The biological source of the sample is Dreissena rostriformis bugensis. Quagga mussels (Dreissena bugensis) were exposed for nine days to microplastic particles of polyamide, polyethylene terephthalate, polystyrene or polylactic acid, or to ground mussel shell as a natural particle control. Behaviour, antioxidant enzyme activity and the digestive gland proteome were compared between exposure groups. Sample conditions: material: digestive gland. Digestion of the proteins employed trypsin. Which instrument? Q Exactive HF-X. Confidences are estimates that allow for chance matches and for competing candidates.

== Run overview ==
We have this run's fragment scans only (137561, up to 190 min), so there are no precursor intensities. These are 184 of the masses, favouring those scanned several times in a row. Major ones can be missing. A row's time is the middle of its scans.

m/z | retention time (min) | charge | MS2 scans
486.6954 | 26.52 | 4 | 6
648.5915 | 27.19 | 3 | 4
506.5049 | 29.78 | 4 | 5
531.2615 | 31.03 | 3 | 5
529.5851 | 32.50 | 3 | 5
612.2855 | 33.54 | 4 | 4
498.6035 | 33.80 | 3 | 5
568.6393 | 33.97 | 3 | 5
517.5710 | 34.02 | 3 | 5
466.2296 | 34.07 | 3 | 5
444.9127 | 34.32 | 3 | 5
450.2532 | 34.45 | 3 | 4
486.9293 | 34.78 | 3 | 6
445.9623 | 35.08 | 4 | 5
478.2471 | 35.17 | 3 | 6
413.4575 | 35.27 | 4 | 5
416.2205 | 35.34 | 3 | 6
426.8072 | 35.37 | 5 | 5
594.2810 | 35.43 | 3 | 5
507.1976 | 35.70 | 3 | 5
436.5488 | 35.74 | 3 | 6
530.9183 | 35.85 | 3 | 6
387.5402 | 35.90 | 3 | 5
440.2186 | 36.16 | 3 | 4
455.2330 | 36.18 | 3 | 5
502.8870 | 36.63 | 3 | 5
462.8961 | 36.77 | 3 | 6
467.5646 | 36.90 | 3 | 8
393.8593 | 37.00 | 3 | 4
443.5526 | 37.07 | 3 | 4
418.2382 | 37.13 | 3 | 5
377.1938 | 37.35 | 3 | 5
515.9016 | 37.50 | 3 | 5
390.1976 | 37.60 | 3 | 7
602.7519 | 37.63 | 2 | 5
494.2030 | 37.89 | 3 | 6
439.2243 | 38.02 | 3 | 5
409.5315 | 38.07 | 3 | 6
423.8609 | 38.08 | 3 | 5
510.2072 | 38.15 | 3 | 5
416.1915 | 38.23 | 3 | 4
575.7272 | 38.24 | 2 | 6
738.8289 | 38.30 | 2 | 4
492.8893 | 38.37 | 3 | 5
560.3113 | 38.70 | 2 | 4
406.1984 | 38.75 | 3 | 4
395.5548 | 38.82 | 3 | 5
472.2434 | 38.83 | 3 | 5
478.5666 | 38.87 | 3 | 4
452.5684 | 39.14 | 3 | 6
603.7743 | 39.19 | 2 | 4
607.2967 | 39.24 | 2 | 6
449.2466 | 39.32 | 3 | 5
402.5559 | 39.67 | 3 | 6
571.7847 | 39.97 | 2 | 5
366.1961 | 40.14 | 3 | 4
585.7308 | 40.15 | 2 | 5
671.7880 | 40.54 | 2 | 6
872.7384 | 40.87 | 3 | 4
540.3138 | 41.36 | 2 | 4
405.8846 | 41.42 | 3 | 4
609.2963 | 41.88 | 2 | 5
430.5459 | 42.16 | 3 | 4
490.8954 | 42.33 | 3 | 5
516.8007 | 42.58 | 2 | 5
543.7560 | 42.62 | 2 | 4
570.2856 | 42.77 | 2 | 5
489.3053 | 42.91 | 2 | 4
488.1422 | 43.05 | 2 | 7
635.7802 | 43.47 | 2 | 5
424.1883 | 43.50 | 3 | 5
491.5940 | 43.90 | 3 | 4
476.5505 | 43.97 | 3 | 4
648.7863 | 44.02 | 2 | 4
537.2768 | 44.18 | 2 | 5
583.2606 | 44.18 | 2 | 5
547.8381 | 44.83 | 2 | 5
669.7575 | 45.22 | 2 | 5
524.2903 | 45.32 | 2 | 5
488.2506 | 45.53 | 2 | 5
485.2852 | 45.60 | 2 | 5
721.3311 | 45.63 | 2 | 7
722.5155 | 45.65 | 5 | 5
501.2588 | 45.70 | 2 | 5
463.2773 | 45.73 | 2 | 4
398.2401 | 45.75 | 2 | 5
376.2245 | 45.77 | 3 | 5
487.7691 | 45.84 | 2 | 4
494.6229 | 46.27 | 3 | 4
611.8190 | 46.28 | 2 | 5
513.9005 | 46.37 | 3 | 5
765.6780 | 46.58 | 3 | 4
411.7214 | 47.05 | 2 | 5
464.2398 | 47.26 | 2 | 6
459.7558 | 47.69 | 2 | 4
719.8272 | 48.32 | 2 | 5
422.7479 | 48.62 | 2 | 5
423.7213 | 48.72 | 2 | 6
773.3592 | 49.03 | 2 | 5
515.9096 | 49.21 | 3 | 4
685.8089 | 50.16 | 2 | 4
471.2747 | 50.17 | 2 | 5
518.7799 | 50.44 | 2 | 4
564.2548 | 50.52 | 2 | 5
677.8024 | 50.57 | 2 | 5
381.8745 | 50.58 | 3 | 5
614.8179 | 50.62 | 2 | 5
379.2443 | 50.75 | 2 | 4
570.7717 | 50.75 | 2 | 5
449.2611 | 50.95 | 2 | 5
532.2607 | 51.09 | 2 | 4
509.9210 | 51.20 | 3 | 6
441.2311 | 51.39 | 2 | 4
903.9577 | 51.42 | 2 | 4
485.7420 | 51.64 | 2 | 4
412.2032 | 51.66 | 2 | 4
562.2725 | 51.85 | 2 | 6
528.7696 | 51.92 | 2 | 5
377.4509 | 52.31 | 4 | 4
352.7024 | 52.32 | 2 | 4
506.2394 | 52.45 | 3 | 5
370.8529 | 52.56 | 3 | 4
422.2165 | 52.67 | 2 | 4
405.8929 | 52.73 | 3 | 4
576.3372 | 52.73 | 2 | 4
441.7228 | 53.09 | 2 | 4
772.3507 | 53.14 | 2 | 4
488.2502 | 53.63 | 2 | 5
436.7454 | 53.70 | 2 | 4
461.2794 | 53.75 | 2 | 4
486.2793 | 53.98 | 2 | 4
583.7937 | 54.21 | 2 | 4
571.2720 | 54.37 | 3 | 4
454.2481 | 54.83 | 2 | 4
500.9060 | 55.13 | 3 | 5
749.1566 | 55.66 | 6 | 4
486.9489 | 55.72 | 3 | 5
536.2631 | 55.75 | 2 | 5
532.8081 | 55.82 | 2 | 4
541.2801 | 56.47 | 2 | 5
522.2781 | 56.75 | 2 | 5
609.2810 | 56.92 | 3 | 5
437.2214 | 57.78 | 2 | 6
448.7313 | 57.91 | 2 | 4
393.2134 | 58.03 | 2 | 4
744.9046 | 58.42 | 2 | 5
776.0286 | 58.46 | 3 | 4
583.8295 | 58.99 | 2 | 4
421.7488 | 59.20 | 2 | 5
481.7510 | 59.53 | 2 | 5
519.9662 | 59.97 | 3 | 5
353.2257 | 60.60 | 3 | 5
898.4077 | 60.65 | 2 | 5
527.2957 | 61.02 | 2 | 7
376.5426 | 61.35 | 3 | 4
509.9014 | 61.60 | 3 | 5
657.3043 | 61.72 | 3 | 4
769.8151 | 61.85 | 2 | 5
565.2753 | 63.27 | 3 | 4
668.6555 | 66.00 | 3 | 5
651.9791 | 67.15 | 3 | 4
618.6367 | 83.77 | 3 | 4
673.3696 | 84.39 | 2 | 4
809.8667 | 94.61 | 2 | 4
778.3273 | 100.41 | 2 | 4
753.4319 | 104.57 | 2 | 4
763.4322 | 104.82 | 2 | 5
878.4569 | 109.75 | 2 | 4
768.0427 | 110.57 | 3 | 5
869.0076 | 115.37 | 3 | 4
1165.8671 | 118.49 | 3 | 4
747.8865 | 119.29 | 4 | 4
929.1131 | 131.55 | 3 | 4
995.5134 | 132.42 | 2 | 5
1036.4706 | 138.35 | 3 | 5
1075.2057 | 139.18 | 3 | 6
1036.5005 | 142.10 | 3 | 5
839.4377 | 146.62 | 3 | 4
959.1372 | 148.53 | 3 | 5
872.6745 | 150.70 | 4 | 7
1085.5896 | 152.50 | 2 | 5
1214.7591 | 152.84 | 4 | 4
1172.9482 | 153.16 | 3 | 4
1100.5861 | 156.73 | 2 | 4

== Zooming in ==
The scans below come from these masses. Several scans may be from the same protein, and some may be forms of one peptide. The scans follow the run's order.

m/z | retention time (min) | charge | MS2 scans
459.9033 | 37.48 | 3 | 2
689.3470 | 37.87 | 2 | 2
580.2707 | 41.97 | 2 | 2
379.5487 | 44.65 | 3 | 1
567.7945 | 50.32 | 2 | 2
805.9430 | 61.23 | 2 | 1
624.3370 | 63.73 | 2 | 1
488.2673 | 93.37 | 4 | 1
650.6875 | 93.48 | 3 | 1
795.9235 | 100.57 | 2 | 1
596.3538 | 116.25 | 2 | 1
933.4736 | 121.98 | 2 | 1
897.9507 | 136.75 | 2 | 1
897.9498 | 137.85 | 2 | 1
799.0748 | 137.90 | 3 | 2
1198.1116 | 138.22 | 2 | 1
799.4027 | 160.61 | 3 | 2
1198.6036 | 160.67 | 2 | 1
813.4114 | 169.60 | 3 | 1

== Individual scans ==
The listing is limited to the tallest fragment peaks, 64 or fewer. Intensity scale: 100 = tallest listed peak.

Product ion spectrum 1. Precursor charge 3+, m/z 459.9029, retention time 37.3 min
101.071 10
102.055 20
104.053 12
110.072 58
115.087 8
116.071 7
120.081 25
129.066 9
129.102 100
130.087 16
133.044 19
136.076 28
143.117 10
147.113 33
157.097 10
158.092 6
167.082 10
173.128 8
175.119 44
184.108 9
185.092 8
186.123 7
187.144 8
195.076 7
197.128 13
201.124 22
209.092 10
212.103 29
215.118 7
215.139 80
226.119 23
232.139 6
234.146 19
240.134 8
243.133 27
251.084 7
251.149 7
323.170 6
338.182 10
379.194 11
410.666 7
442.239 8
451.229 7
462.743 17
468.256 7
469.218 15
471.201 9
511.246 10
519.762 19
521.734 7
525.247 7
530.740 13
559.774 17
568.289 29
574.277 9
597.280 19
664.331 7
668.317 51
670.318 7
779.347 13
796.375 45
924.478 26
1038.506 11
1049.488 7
Peak assignments: {"y(1)": 175.119, "y(2)": 338.182, "y(3)": 469.218, "y(4)": 597.280, "y(5)": 668.317, "y(6)": 796.375, "y(7)": 924.478, "y(7)++": 462.743, "y(8)": 1038.506, "y(8)++": 519.762, "y(9)++": 568.289, "y(9)+++": 379.194, "b(2)": 243.133, "y(1)-NH3": 158.092, "y(6)-NH3": 779.347, "y(8)-NH3++": 511.246, "y(9)-NH3++": 559.774, "a(2)": 215.139, "internal-PN-CO": 184.108, "internal-PN": 212.103, "internal-NKQA": 442.239, "internal-PNKQ": 468.256, "imm. Q": 101.071, "imm. E": 102.055, "imm. M": 104.053, "imm. Y": 136.076}
Putative peptide: LEPNKQAQMYR (0.99)

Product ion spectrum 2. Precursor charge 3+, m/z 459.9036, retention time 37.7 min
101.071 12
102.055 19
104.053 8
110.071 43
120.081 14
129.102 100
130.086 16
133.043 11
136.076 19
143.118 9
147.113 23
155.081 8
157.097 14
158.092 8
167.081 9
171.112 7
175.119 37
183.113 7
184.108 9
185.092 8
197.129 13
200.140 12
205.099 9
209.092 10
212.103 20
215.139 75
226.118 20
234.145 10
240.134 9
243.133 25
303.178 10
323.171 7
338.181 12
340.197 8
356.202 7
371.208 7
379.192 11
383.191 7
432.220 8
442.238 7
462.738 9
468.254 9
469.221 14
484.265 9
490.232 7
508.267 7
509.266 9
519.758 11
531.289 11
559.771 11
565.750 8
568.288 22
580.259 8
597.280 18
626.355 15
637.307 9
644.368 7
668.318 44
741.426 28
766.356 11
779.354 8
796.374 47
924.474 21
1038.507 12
The same precursor as scan 1 and at about the same time. Shared peaks include scan 1's y(5), y(6), y(7), y(7)++, y(8), y(8)++, y(9)++ and y(9)+++.
Peak assignments: {"y(1)": 175.119, "y(2)": 338.181, "y(3)": 469.221, "y(4)": 597.280, "y(5)": 668.318, "y(6)": 796.374, "y(7)": 924.474, "y(7)++": 462.738, "y(8)": 1038.507, "y(8)++": 519.758, "y(9)++": 568.288, "y(9)+++": 379.192, "b(2)": 243.133, "y(1)-NH3": 158.092, "y(4)-NH3": 580.259, "y(6)-NH3": 779.354, "y(9)-NH3++": 559.771, "a(2)": 215.139, "internal-PNK": 340.197, "internal-NKQA": 442.238, "internal-PNKQ": 468.254, "imm. Q": 101.071, "imm. E": 102.055, "imm. M": 104.053, "imm. Y": 136.076}
Putative peptide: LEPNKQAQMYR (0.99)
Further peaks fit a co-eluting peptide: KPGLDKPLVEQR (3+), giving y(2) 303.178, y(3) 432.220, y(4) 531.289, y(5) 644.368, y(6) 741.426

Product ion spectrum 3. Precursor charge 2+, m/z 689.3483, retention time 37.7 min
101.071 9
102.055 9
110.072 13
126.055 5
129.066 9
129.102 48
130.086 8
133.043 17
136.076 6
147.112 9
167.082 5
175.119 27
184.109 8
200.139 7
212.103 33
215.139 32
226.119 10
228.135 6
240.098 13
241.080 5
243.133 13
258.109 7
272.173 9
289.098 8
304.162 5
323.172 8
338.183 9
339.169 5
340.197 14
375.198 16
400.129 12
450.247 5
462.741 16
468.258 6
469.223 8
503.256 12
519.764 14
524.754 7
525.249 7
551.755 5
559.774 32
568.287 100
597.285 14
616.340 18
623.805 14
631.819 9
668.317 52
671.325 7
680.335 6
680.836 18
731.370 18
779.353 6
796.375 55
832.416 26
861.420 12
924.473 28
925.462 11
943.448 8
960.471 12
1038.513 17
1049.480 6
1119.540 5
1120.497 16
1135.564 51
Same neutral mass as scan 1, in a different charge state and at about the same time. Recurring here: that scan's y(4), y(5), y(6), y(7), y(7)++, y(8), y(8)++ and y(9)++.
Peak assignments: {"y(1)": 175.119, "y(2)": 338.183, "y(3)": 469.223, "y(4)": 597.285, "y(5)": 668.317, "y(6)": 796.375, "y(7)": 924.473, "y(7)++": 462.741, "y(8)": 1038.513, "y(8)++": 519.764, "y(9)": 1135.564, "y(9)++": 568.287, "b(2)": 243.133, "y(6)-NH3": 779.353, "y(9)-NH3++": 559.774, "y(10)-H2O++": 623.805, "a(2)": 215.139, "parent-NH3++": 680.836, "internal-PN-CO": 184.109, "internal-PN": 212.103, "internal-PNK": 340.197, "internal-PNKQ": 468.258, "imm. Q": 101.071, "imm. E": 102.055, "imm. Y": 136.076}
Putative peptide: LEPNKQAQMYR (0.99)

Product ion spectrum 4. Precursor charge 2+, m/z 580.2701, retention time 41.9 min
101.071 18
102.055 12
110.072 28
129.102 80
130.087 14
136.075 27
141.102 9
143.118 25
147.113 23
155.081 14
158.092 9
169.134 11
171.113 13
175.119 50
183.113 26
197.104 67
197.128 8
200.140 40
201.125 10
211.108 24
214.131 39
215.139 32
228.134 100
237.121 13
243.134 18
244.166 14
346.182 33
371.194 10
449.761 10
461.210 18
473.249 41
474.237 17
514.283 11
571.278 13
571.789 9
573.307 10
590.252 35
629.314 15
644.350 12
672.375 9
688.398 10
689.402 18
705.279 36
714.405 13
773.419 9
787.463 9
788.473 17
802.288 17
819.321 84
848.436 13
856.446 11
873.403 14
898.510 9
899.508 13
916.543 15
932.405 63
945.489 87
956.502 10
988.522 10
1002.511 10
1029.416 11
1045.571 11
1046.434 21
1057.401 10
Peak assignments: {"y(1)": 175.119, "y(3)": 346.182, "y(4)": 461.210, "y(5)": 590.252, "y(6)": 705.279, "y(7)": 819.321, "y(8)": 932.405, "b(2)": 228.134, "y(1)-NH3": 158.092, "y(2)-H2O": 214.131, "y(7)-NH3": 802.288, "y(9)-NH3": 1029.416, "b(2)-NH3": 211.108, "a(2)": 200.140, "imm. E": 102.055}
Putative peptide: ININDEDNGR (0.99)

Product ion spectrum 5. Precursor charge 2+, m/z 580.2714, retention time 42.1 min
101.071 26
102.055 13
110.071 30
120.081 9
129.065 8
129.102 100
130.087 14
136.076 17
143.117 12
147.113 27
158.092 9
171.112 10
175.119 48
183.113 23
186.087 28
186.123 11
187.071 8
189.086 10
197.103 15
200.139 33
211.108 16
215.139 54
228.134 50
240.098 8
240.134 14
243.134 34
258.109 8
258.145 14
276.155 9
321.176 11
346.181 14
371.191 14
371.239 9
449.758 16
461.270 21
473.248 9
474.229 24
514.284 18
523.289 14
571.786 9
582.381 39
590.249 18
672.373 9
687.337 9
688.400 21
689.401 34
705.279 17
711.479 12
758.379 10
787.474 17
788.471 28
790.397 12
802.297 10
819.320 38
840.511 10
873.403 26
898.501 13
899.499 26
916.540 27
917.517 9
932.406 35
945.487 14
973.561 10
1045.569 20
The same precursor as scan 4 and at about the same time. The peaks in common include that scan's b(2), y(1), y(3), y(5), y(6), y(7) and y(8).
Peak assignments: {"y(1)": 175.119, "y(3)": 346.181, "y(5)": 590.249, "y(6)": 705.279, "y(7)": 819.320, "y(8)": 932.406, "b(2)": 228.134, "y(1)-NH3": 158.092, "y(7)-NH3": 802.297, "b(2)-NH3": 211.108, "a(2)": 200.139, "imm. E": 102.055}
Putative peptide: ININDEDNGR (0.99)

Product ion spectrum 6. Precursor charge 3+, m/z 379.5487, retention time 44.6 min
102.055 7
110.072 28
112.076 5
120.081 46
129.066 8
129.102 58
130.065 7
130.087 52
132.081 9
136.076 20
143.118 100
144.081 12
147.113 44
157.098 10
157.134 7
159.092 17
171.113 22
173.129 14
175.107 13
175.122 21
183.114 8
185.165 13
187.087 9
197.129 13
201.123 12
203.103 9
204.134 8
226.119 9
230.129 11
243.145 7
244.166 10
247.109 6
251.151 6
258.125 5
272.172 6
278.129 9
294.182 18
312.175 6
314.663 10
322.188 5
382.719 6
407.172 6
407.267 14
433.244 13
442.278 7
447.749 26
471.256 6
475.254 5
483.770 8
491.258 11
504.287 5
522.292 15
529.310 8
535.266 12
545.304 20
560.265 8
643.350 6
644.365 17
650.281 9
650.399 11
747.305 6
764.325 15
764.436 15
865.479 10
Peak assignments: {"y(1)": 147.113, "y(2)": 294.182, "y(3)": 407.267, "y(3)++": 204.134, "y(4)": 522.292, "y(6)": 764.436, "y(6)++": 382.719, "y(7)": 865.479, "y(7)++": 433.244, "y(8)++": 483.770, "b(2)": 171.113, "y(1)-H2O": 129.102, "y(1)-NH3": 130.087, "y(4)-H2O": 504.287, "y(8)-NH3++": 475.254, "a(2)": 143.118, "a(3)": 244.166, "internal-TT-CO": 175.107, "internal-TT": 203.103, "internal-NK": 243.145, "internal-NKDL": 471.256, "imm. F": 120.081}
Putative peptide: GITTNKDLFK (0.99)

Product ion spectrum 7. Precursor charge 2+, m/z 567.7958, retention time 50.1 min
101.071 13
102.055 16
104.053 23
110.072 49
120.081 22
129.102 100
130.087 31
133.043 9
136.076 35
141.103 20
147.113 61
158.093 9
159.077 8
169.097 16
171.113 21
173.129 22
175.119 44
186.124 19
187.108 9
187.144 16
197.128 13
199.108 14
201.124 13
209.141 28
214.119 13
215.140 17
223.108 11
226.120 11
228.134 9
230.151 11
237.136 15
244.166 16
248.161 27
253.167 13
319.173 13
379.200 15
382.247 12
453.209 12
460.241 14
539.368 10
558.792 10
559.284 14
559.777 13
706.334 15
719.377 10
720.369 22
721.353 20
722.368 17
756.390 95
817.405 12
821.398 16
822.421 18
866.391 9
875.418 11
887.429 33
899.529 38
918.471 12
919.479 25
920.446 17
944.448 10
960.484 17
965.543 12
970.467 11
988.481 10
Peak assignments: {"y(1)": 147.113, "y(2)": 248.161, "y(3)": 379.200, "b(6)": 756.390, "b(7)": 887.429, "b(8)": 988.481, "y(1)-H2O": 129.102, "y(1)-NH3": 130.087, "y(2)-H2O": 230.151, "b(2)-NH3": 253.167, "b(8)-H2O": 970.467, "a(8)": 960.484, "parent-H2O++": 558.792, "parent-NH3++": 559.284, "imm. E": 102.055, "imm. M": 104.053}
Putative peptide: IRLEEDMTK (0.60)

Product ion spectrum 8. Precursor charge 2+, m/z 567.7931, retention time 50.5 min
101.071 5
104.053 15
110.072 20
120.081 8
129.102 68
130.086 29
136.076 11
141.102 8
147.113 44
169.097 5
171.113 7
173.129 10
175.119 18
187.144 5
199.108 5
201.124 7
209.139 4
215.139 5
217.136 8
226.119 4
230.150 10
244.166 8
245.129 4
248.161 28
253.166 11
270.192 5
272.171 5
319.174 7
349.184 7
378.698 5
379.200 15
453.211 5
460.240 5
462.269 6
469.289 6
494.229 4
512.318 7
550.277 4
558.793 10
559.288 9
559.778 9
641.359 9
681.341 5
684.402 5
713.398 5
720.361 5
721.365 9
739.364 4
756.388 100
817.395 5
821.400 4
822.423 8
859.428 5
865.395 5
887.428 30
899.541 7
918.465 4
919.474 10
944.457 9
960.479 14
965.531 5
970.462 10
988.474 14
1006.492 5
Peak assignments: {"y(1)": 147.113, "y(2)": 248.161, "y(3)": 379.200, "y(4)": 494.229, "y(7)": 865.395, "b(2)": 270.192, "b(4)": 512.318, "b(5)": 641.359, "b(6)": 756.388, "b(6)++": 378.698, "b(7)": 887.428, "b(8)": 988.474, "y(1)-H2O": 129.102, "y(1)-NH3": 130.086, "y(2)-H2O": 230.150, "b(2)-NH3": 253.166, "b(6)-NH3": 739.364, "b(8)-H2O": 970.462, "a(7)": 859.428, "a(8)": 960.479, "parent-H2O++": 558.793, "imm. M": 104.053}
Putative peptide: IRLEEDMTK (0.99)

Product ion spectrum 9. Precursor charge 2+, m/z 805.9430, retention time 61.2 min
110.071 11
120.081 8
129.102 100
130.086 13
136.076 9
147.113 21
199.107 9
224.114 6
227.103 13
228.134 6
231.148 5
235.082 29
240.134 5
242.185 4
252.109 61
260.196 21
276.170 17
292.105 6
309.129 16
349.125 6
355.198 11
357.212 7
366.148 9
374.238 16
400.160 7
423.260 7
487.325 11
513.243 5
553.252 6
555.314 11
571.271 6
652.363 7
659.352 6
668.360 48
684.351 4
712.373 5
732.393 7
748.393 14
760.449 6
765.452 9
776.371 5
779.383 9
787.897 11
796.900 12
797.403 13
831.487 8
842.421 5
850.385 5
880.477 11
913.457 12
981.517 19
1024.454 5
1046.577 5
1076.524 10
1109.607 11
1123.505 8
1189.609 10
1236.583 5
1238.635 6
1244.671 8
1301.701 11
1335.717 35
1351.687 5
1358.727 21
Peak assignments: {"y(1)": 147.113, "y(2)": 260.196, "y(3)": 423.260, "y(6)": 652.363, "y(7)": 765.452, "y(8)": 880.477, "y(9)": 981.517, "y(10)": 1109.607, "y(10)++": 555.314, "y(12)": 1335.717, "y(12)++": 668.360, "b(2)": 276.170, "b(12)": 1351.687, "y(1)-H2O": 129.102, "y(1)-NH3": 130.086, "y(2)-H2O": 242.185, "y(12)-H2O++": 659.352, "internal-KPE": 355.198, "internal-PEKTD": 571.271, "internal-PEKTDL": 684.351, "imm. F": 120.081, "imm. Y": 136.076}
Putative peptide: FKPEKTDLSAAYIK (0.99)

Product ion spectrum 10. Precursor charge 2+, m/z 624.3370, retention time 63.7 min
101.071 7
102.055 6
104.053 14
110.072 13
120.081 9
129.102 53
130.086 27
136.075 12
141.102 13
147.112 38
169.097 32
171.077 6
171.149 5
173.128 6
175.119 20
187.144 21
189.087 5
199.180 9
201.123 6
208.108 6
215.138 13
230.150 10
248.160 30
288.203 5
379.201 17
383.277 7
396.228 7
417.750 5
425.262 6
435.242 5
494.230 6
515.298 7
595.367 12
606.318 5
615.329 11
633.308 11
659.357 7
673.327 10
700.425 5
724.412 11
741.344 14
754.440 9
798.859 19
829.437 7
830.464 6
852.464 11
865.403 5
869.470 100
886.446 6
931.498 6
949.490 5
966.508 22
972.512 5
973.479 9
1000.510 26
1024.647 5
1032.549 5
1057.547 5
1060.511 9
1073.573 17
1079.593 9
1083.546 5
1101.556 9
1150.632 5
Compared with scan 8, the neutral mass is about 113.09 Da heavier. The peaks in common include scan 8's y(1), y(2), y(3), y(4) and y(7). Shifted by that mass, divided by the ion's charge: that scan's b(2) to 383.277 (b(3) here), b(5) to 754.440 (b(6) here), b(6) to 869.470 (b(7) here), b(6)++ to 435.242 (b(7)++ here), b(7) to 1000.510 (b(8) here).
Peak assignments: {"y(1)": 147.112, "y(2)": 248.160, "y(3)": 379.201, "y(4)": 494.230, "y(7)": 865.403, "b(3)": 383.277, "b(6)": 754.440, "b(7)": 869.470, "b(7)++": 435.242, "b(8)": 1000.510, "b(9)": 1101.556, "y(1)-H2O": 129.102, "y(1)-NH3": 130.086, "y(2)-H2O": 230.150, "b(9)-H2O": 1083.546, "a(2)": 199.180, "a(8)": 972.512, "parent-H2O++": 615.329, "imm. E": 102.055, "imm. M": 104.053}
Putative peptide: LIRLEEDMTK (0.99)

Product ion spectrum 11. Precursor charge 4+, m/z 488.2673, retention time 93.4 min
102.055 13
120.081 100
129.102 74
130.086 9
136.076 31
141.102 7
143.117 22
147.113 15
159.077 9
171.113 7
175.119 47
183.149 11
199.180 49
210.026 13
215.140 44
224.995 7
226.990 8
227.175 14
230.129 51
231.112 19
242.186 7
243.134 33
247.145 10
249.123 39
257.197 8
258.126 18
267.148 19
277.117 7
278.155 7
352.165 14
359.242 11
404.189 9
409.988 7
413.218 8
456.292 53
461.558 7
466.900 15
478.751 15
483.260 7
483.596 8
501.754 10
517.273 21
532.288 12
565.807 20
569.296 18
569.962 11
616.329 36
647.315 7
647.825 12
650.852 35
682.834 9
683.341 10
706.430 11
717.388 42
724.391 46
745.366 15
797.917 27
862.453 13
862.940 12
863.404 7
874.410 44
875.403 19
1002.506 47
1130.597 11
Peak assignments: {"y(1)": 175.119, "y(3)": 359.242, "y(4)": 456.292, "y(5)": 616.329, "y(6)": 745.366, "y(7)": 874.410, "y(8)": 1002.506, "y(8)++": 501.754, "y(9)": 1130.597, "y(9)++": 565.807, "y(11)++": 650.852, "y(12)++": 724.391, "y(12)+++": 483.260, "y(13)++": 797.917, "y(13)+++": 532.288, "y(14)++": 862.453, "b(2)": 227.175, "a(2)": 199.180, "internal-GL-CO": 143.117, "internal-GL": 171.113, "internal-LE-CO": 215.140, "internal-LK": 242.186, "internal-LE": 243.134, "internal-EF-CO": 249.123, "internal-KK": 257.197, "internal-EF": 277.117, "internal-FFG": 352.165, "imm. E": 102.055, "imm. F": 120.081, "y(12)+++ isotope": 483.596}
Putative peptide: ILEFFGLKKEEC(+57.02)PAIR (0.99)

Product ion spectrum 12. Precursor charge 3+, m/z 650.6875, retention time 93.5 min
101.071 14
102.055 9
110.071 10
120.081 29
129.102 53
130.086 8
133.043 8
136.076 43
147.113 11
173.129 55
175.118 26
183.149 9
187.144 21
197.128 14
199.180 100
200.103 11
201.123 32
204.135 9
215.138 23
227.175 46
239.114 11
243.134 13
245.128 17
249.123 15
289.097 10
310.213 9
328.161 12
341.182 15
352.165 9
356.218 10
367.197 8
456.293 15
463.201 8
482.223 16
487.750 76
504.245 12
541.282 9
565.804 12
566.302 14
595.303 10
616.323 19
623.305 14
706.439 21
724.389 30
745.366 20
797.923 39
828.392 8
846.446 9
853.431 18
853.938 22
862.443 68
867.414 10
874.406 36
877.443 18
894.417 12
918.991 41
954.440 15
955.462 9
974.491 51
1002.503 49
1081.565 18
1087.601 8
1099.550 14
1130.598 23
Same neutral mass as scan 11, in a different charge state and at about the same time. Shared peaks include scan 11's y(6), y(7), y(8), y(9), y(9)++, y(12)++, y(13)++ and y(14)++.
Peak assignments: {"y(1)": 175.118, "y(4)": 456.293, "y(5)": 616.323, "y(6)": 745.366, "y(7)": 874.406, "y(8)": 1002.503, "y(9)": 1130.598, "y(9)++": 565.804, "y(12)++": 724.389, "y(13)++": 797.923, "y(14)++": 862.443, "y(15)++": 918.991, "b(2)": 227.175, "b(3)": 356.218, "y(14)-NH3++": 853.938, "a(2)": 199.180, "internal-LE-CO": 215.138, "internal-LE": 243.134, "internal-FFG": 352.165, "imm. E": 102.055, "imm. F": 120.081, "imm. C(cam)": 133.043, "y(9)++ isotope": 566.302}
Putative peptide: ILEFFGLKKEEC(+57.02)PAIR (0.99)

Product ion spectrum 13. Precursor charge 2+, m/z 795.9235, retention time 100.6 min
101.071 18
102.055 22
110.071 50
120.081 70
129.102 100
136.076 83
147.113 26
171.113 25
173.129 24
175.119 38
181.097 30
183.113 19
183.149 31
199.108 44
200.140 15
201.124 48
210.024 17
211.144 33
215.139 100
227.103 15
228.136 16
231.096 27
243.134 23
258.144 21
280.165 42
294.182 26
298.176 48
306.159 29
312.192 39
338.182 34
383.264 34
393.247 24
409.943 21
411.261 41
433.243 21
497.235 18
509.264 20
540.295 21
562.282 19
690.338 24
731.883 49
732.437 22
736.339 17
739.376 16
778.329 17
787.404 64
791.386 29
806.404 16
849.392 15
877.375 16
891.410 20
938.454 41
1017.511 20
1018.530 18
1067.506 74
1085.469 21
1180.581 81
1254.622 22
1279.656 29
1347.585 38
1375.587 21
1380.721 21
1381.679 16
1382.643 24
Peak assignments: {"y(1)": 147.113, "y(4)": 433.243, "y(5)": 562.282, "y(6)": 690.338, "y(7)": 791.386, "y(8)": 938.454, "y(9)": 1067.506, "y(10)": 1180.581, "y(11)": 1279.656, "y(12)": 1380.721, "y(13)++": 739.376, "b(2)": 211.144, "b(3)": 312.192, "b(4)": 411.261, "y(1)-H2O": 129.102, "y(2)-NH3": 258.144, "b(3)-H2O": 294.182, "b(4)-H2O": 393.247, "a(2)": 183.149, "a(4)": 383.264, "parent-NH3++": 787.404, "internal-PTV-H2O": 280.165, "internal-PTV": 298.176, "imm. Q": 101.071, "imm. E": 102.055, "imm. F": 120.081}
Putative peptide: LPTVIEFTQESAQK (0.99)

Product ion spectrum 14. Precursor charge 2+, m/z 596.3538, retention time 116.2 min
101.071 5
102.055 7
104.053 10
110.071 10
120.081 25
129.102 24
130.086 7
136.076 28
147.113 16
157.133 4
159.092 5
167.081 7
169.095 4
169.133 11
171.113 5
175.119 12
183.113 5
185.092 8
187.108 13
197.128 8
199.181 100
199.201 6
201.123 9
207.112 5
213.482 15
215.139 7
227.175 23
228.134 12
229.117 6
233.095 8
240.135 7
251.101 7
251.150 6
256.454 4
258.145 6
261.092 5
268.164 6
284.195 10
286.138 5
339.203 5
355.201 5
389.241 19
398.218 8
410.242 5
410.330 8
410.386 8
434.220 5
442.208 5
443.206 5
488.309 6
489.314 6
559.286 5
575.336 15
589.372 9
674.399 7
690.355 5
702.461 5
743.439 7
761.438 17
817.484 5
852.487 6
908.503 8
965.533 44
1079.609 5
Peak assignments: {"y(1)": 147.113, "y(3)": 389.241, "y(4)": 488.309, "y(5)": 575.336, "y(6)": 674.399, "y(7)": 761.438, "y(8)": 908.503, "y(9)": 965.533, "b(2)": 227.175, "b(3)": 284.195, "y(1)-H2O": 129.102, "y(1)-NH3": 130.086, "y(2)-H2O": 258.145, "y(7)-H2O": 743.439, "a(2)": 199.181, "internal-SV-H2O": 169.095, "internal-IG": 171.113, "internal-SV": 187.108, "imm. E": 102.055, "imm. F": 120.081}
Putative peptide: LIGFSVSVLEK (0.99)

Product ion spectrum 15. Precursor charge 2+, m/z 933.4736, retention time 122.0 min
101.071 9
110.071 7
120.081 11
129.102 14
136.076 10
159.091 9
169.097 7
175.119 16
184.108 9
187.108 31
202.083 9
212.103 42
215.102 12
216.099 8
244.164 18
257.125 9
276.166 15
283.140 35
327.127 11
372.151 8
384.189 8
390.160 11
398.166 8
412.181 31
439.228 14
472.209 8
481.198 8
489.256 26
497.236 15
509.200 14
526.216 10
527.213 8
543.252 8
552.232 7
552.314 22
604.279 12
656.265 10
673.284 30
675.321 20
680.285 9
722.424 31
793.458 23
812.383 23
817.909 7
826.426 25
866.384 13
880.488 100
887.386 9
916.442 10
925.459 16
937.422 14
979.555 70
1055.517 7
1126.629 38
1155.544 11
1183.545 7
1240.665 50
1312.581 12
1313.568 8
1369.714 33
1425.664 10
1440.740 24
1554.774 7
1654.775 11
Peak assignments: {"y(1)": 175.119, "y(2)": 276.166, "y(3)": 439.228, "y(4)": 552.314, "y(6)": 722.424, "y(7)": 793.458, "y(8)": 880.488, "y(9)": 979.555, "y(10)": 1126.629, "y(11)": 1240.665, "y(12)": 1369.714, "y(13)": 1440.740, "y(14)": 1554.774, "y(15)++": 826.426, "b(2)": 215.102, "b(5)": 497.236, "b(8)": 887.386, "y(15)-NH3++": 817.909, "b(12)-H2O": 1183.545, "a(2)": 187.108, "internal-PN-CO": 184.108, "internal-PN": 212.103, "internal-SAG": 216.099, "internal-PNA": 283.140, "internal-DPN": 327.127, "internal-DPNA": 398.166, "internal-PNAE": 412.181, "imm. F": 120.081, "imm. Y": 136.076}
Putative peptide: VDPNAENFVSAGILYTR (0.99)

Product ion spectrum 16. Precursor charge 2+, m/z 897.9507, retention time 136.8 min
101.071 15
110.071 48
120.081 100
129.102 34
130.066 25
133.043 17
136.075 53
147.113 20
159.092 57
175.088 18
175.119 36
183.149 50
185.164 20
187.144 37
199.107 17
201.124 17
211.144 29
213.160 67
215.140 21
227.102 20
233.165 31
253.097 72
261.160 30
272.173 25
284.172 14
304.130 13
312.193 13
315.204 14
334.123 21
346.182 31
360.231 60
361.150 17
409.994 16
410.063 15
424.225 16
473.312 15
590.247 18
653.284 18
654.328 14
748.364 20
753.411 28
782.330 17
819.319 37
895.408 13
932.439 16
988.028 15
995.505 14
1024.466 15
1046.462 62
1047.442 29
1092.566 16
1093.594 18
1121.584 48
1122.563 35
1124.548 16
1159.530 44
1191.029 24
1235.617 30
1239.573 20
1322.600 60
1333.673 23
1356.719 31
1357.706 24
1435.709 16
Compared with scan 5, this peptide measures about 635.36 Da heavier. Shared peaks include scan 5's y(1), y(3), y(5) and y(7).
Peak assignments: {"y(1)": 175.119, "y(3)": 346.182, "y(5)": 590.247, "y(7)": 819.319, "y(9)": 1046.462, "y(10)": 1159.530, "y(11)": 1322.600, "y(12)": 1435.709, "b(2)": 213.160, "b(3)": 360.231, "b(4)": 473.312, "y(11)-NH3++": 653.284, "a(2)": 185.164, "internal-FIY": 424.225, "imm. F": 120.081, "imm. Y": 136.075}
Putative peptide: VLFIYININDEDNGR (0.99)

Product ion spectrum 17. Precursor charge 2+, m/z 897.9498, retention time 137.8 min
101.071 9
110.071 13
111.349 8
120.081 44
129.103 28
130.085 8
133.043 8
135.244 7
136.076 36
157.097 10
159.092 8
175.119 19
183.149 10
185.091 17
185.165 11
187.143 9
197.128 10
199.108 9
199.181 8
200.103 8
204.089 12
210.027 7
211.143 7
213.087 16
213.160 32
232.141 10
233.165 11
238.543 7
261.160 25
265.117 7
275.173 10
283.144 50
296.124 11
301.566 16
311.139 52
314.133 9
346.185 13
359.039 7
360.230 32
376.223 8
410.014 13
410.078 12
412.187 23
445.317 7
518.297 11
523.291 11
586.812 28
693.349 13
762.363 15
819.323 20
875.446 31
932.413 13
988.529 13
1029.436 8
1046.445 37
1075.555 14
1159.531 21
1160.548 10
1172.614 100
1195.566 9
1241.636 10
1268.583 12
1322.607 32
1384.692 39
Same precursor as scan 16. Shared peaks include scan 16's b(2), b(3), y(1), y(3), y(7), y(9), y(10) and y(11).
Peak assignments: {"y(1)": 175.119, "y(2)": 232.141, "y(3)": 346.185, "y(7)": 819.323, "y(8)": 932.413, "y(9)": 1046.445, "y(10)": 1159.531, "y(11)": 1322.607, "b(2)": 213.160, "b(3)": 360.230, "y(9)-NH3": 1029.436, "a(2)": 185.165, "imm. F": 120.081, "imm. Y": 136.076}
Putative peptide: VLFIYININDEDNGR (0.99)

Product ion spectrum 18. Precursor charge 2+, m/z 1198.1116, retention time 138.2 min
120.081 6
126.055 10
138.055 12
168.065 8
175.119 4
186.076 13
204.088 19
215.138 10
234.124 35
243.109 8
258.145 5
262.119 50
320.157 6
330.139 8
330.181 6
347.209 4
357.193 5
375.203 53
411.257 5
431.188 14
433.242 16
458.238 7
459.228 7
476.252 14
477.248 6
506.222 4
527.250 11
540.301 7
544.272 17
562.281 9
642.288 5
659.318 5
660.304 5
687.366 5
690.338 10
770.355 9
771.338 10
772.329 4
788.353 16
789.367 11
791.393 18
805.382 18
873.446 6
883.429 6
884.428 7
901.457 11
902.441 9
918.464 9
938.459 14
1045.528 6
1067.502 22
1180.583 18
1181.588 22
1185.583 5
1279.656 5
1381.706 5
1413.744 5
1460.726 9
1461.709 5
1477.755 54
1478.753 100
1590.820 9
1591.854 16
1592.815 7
Relative to scan 13, this peptide measures about 804.38 Da heavier. The peaks in common include that scan's y(4), y(5), y(6), y(7), y(8), y(9), y(10) and y(11).
Peak assignments: {"y(4)": 433.242, "y(5)": 562.281, "y(6)": 690.338, "y(7)": 791.393, "y(8)": 938.459, "y(9)": 1067.502, "y(10)": 1180.583, "y(11)": 1279.656, "y(13)": 1477.755, "y(14)": 1590.820, "b(2)": 262.119, "b(3)": 375.203, "b(4)": 476.252, "b(7)": 805.382, "b(8)": 918.464, "y(2)-NH3": 258.145, "y(5)-H2O": 544.272, "y(13)-NH3": 1460.726, "b(3)-H2O": 357.193, "b(4)-H2O": 458.238, "b(4)-NH3": 459.228, "b(6)-H2O": 659.318, "b(6)-NH3": 660.304, "b(7)-NH3": 788.353, "b(8)-NH3": 901.457, "a(2)": 234.124, "a(3)": 347.209, "internal-IT": 215.138, "internal-NQ": 243.109, "internal-SNQ": 330.139, "internal-TSNQ": 431.188, "internal-EFTQ": 506.222, "internal-PTVIE": 540.301, "imm. F": 120.081, "y(10) isotope": 1181.588}
Putative peptide: NFITSNQLPTVIEFTQESAQK (0.99)

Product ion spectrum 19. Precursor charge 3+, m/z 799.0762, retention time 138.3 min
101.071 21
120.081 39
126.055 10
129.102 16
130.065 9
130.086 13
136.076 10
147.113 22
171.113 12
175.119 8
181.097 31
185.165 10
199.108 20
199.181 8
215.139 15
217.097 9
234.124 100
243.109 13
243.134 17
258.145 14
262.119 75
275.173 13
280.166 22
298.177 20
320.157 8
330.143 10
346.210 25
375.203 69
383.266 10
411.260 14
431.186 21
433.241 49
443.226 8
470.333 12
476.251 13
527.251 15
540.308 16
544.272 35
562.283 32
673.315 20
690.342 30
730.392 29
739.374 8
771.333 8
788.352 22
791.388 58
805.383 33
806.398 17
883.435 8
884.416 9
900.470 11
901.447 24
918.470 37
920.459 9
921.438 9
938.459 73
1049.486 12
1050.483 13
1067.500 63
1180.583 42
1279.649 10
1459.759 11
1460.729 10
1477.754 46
The same neutral mass as scan 18, at another charge and at about the same time. The peaks in common include that scan's y(5), y(6), y(7), y(8), y(9), y(10), y(11) and y(13).
Peak assignments: {"y(1)": 147.113, "y(2)": 275.173, "y(3)": 346.210, "y(4)": 433.241, "y(5)": 562.283, "y(6)": 690.342, "y(7)": 791.388, "y(8)": 938.459, "y(9)": 1067.500, "y(10)": 1180.583, "y(11)": 1279.649, "y(13)": 1477.754, "y(13)++": 739.374, "b(2)": 262.119, "b(3)": 375.203, "b(4)": 476.251, "b(7)": 805.383, "b(8)": 918.470, "y(1)-H2O": 129.102, "y(1)-NH3": 130.086, "y(2)-NH3": 258.145, "y(5)-H2O": 544.272, "y(6)-NH3": 673.315, "y(8)-NH3": 921.438, "y(9)-H2O": 1049.486, "y(9)-NH3": 1050.483, "y(13)-NH3": 1460.729, "b(7)-NH3": 788.352, "b(8)-NH3": 901.447, "a(2)": 234.124, "internal-PT-CO": 171.113, "internal-PT-H2O": 181.097, "internal-PT": 199.108, "internal-IT": 215.139, "internal-NQ": 243.109, "internal-IE": 243.134, "internal-PTV-H2O": 280.166, "internal-PTV": 298.177, "internal-SNQ": 330.143, "internal-LPTV": 411.260, "internal-TSNQ": 431.186, "internal-SNQL": 443.226, "imm. Q": 101.071, "imm. F": 120.081}
Putative peptide: NFITSNQLPTVIEFTQESAQK (0.99)

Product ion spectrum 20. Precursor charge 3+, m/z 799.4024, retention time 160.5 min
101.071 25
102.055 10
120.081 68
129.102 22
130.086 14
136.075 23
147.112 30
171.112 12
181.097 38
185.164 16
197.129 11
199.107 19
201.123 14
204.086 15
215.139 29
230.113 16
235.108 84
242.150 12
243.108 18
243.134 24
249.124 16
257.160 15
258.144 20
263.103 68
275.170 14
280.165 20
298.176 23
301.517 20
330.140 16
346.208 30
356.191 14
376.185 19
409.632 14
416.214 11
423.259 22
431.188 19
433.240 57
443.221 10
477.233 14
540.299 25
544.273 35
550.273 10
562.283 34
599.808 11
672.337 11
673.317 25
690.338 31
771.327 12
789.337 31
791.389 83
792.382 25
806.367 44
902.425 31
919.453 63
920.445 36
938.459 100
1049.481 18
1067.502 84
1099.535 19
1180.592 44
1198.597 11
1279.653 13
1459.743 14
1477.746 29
Against scan 18, this peptide measures about 0.98 Da heavier. The peaks in common include scan 18's y(5), y(6), y(7), y(8), y(9), y(10), y(11) and y(13). Moved by the same mass: that scan's b(2) to 263.103, b(3) to 376.185, b(4) to 477.233, b(7) to 806.367, b(8) to 919.453.
Peak assignments: {"y(1)": 147.112, "y(2)": 275.170, "y(3)": 346.208, "y(4)": 433.240, "y(5)": 562.283, "y(6)": 690.338, "y(7)": 791.389, "y(8)": 938.459, "y(9)": 1067.502, "y(10)": 1180.592, "y(11)": 1279.653, "y(13)": 1477.746, "b(2)": 263.103, "b(3)": 376.185, "b(4)": 477.233, "b(7)": 806.367, "b(8)": 919.453, "y(1)-H2O": 129.102, "y(1)-NH3": 130.086, "y(2)-H2O": 257.160, "y(2)-NH3": 258.144, "y(4)-NH3": 416.214, "y(5)-H2O": 544.273, "y(6)-H2O": 672.337, "y(6)-NH3": 673.317, "y(8)-H2O": 920.445, "y(9)-H2O": 1049.481, "y(13)-H2O": 1459.743, "b(7)-NH3": 789.337, "b(8)-NH3": 902.425, "b(10)-H2O": 1099.535, "b(11)-H2O": 1198.597, "a(2)": 235.108, "internal-PT-CO": 171.112, "internal-PT-H2O": 181.097, "internal-IT-H2O": 197.129, "internal-PT": 199.107, "internal-TV": 201.123, "internal-IT": 215.139, "internal-TQ": 230.113, "internal-QL": 242.150, "internal-NQ": 243.108, "internal-IE": 243.134, "internal-FT": 249.124, "internal-PTV-H2O": 280.165, "internal-PTV": 298.176, "internal-SNQ": 330.140, "internal-NQL": 356.191, "internal-TSNQ": 431.188, "internal-SNQL": 443.221, "internal-PTVIE": 540.299, "imm. Q": 101.071, "imm. E": 102.055, "imm. F": 120.081}
Putative peptide: N(+0.98)FITSNQLPTVIEFTQESAQK (0.98)

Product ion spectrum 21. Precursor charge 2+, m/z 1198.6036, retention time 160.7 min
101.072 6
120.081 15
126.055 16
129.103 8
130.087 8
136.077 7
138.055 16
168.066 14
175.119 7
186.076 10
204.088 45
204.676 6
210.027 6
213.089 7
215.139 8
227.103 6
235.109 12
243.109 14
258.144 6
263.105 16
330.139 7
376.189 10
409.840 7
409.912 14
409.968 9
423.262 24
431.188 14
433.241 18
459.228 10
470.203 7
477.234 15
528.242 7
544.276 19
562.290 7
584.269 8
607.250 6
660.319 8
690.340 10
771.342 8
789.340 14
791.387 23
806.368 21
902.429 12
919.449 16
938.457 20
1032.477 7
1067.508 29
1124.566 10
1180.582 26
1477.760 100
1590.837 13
Same neutral mass as scan 20, at another charge and at about the same time. Recurring here: that scan's y(4), y(5), y(6), y(7), y(8), y(9), y(10) and y(13).
Peak assignments: {"y(4)": 433.241, "y(5)": 562.290, "y(6)": 690.340, "y(7)": 791.387, "y(8)": 938.457, "y(9)": 1067.508, "y(10)": 1180.582, "y(13)": 1477.760, "y(14)": 1590.837, "b(2)": 263.105, "b(3)": 376.189, "b(4)": 477.234, "b(7)": 806.368, "b(8)": 919.449, "y(1)-H2O": 129.103, "y(1)-NH3": 130.087, "y(2)-NH3": 258.144, "y(5)-H2O": 544.276, "b(4)-H2O": 459.228, "b(7)-NH3": 789.340, "b(8)-NH3": 902.429, "a(2)": 235.109, "internal-IT": 215.139, "internal-NQ": 243.109, "internal-SNQ": 330.139, "internal-TSNQ": 431.188, "imm. Q": 101.072, "imm. F": 120.081}
Putative peptide: N(+0.98)FITSNQLPTVIEFTQESAQK (0.98)

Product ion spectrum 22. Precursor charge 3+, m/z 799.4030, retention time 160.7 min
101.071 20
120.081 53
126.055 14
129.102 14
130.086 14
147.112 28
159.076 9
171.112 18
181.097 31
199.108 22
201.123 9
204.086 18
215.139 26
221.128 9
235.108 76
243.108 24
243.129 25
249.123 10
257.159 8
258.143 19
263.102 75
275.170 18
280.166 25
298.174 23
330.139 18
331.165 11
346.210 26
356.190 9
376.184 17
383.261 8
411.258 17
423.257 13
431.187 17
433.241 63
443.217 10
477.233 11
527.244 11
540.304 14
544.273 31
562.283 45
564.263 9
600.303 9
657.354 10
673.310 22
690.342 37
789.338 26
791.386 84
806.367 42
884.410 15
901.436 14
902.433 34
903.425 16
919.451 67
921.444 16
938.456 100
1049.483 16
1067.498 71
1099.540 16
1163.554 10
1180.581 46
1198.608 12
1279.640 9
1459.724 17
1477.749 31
The same precursor as scan 20 and at about the same time. The peaks in common include that scan's y(5), y(6), y(7), y(8), y(9), y(10), y(11) and y(13).
Peak assignments: {"y(1)": 147.112, "y(2)": 275.170, "y(3)": 346.210, "y(4)": 433.241, "y(5)": 562.283, "y(6)": 690.342, "y(7)": 791.386, "y(8)": 938.456, "y(9)": 1067.498, "y(10)": 1180.581, "y(11)": 1279.640, "y(13)": 1477.749, "b(2)": 263.102, "b(3)": 376.184, "b(4)": 477.233, "b(5)": 564.263, "b(7)": 806.367, "b(8)": 919.451, "y(1)-H2O": 129.102, "y(1)-NH3": 130.086, "y(2)-H2O": 257.159, "y(2)-NH3": 258.143, "y(5)-H2O": 544.273, "y(6)-NH3": 673.310, "y(9)-H2O": 1049.483, "y(10)-NH3": 1163.554, "b(7)-NH3": 789.338, "b(8)-H2O": 901.436, "b(10)-H2O": 1099.540, "b(11)-H2O": 1198.608, "a(2)": 235.108, "internal-SA": 159.076, "internal-PT-CO": 171.112, "internal-PT-H2O": 181.097, "internal-PT": 199.108, "internal-TV": 201.123, "internal-IT": 215.139, "internal-FT-CO": 221.128, "internal-NQ": 243.108, "internal-FT": 249.123, "internal-PTV-H2O": 280.166, "internal-PTV": 298.174, "internal-SNQ": 330.139, "internal-NQL": 356.190, "internal-LPTV": 411.258, "internal-TSNQ": 431.187, "internal-PTVIE": 540.304, "imm. Q": 101.071, "imm. F": 120.081}
Putative peptide: N(+0.98)FITSNQLPTVIEFTQESAQK (0.99)

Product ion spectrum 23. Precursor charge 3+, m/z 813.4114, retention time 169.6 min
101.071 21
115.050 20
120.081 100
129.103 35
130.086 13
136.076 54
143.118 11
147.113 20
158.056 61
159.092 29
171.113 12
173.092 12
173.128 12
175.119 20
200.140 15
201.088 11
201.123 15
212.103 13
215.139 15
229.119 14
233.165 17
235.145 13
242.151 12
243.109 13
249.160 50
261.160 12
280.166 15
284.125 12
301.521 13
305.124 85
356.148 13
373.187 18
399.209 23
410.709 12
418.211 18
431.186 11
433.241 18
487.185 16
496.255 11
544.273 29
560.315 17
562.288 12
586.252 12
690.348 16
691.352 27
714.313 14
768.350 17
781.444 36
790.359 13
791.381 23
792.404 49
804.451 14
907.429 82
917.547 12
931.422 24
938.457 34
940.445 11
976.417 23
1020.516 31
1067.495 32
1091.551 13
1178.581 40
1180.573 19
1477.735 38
Against scan 18, the neutral mass is about 43.00 Da heavier. The peaks in common include that scan's y(4), y(5), y(6), y(7), y(8), y(9), y(10) and y(13). Shifted by that mass: that scan's b(2) to 305.124, b(3) to 418.211.
Peak assignments: {"y(1)": 147.113, "y(4)": 433.241, "y(5)": 562.288, "y(6)": 690.348, "y(7)": 791.381, "y(8)": 938.457, "y(9)": 1067.495, "y(10)": 1180.573, "y(13)": 1477.735, "b(1)": 158.056, "b(2)": 305.124, "b(3)": 418.211, "y(1)-H2O": 129.103, "y(1)-NH3": 130.086, "y(5)-H2O": 544.273, "internal-TSNQ": 431.186, "imm. Q": 101.071, "imm. F": 120.081}
Putative peptide: (+43.01)-NFITSNQLPTVIEFTQESAQK (0.90)

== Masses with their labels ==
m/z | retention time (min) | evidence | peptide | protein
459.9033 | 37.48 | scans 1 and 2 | LEPNKQAQMYR | Clathrin adaptor alpha-adaptin appendage C-terminal subdomain domain-containing protein (A0A9D4MYF9)
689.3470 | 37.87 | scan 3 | LEPNKQAQMYR | Clathrin adaptor alpha-adaptin appendage C-terminal subdomain domain-containing protein (A0A9D4MYF9)
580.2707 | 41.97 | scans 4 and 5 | ININDEDNGR | Protein disulfide-isomerase (A0A9D4M3R1)
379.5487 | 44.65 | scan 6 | GITTNKDLFK | Protein disulfide-isomerase (A0A9D4M3R1)
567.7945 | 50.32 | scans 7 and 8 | IRLEEDMTK | Protein disulfide-isomerase (A0A9D4M3R1)
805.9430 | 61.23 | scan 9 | FKPEKTDLSAAYIK | Protein disulfide-isomerase (A0A9D4M3R1)
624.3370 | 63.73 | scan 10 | LIRLEEDMTK | Protein disulfide-isomerase (A0A9D4M3R1)
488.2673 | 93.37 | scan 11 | ILEFFGLKKEEC(+57.02)PAIR | Protein disulfide-isomerase (A0A9D4M3R1)
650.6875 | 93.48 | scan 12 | ILEFFGLKKEEC(+57.02)PAIR | Protein disulfide-isomerase (A0A9D4M3R1)
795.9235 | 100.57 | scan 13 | LPTVIEFTQESAQK | Protein disulfide-isomerase (A0A9D4M3R1)
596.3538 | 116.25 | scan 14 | LIGFSVSVLEK | Clathrin adaptor alpha-adaptin appendage C-terminal subdomain domain-containing protein (A0A9D4MYF9)
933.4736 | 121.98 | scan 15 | VDPNAENFVSAGILYTR | Clathrin adaptor alpha-adaptin appendage C-terminal subdomain domain-containing protein (A0A9D4MYF9)
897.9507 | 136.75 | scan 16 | VLFIYININDEDNGR | Protein disulfide-isomerase (A0A9D4M3R1)
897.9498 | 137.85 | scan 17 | VLFIYININDEDNGR | Protein disulfide-isomerase (A0A9D4M3R1)
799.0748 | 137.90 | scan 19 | NFITSNQLPTVIEFTQESAQK | Protein disulfide-isomerase (A0A9D4M3R1)
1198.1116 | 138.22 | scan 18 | NFITSNQLPTVIEFTQESAQK | Protein disulfide-isomerase (A0A9D4M3R1)
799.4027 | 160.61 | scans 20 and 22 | N(+0.98)FITSNQLPTVIEFTQESAQK | Protein disulfide-isomerase (A0A9D4M3R1)
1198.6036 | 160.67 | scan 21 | N(+0.98)FITSNQLPTVIEFTQESAQK | Protein disulfide-isomerase (A0A9D4M3R1)
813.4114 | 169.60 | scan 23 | (+43.01)-NFITSNQLPTVIEFTQESAQK | Protein disulfide-isomerase (A0A9D4M3R1)

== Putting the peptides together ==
- Scans 1, 2, 3, 14 and 15: 3 peptides of Clathrin adaptor alpha-adaptin appendage C-terminal subdomain domain-containing protein (DPMN_008036, A0A9D4MYF9, Dreissena polymorpha). These scans cover residues 9-36 and 46-56 of its 78 residues.
- Scans 4, 5, 6, 8, 9, 10, 11, 12, 13, 16, 17, 18, 19, 20, 21, 22 and 23: 9 peptides of Protein disulfide-isomerase (DPMN_032325, A0A9D4M3R1, Dreissena polymorpha). These scans cover residues 182-191, 224-244 and 282-336 of its 505 residues. Scan 7 may belong here too.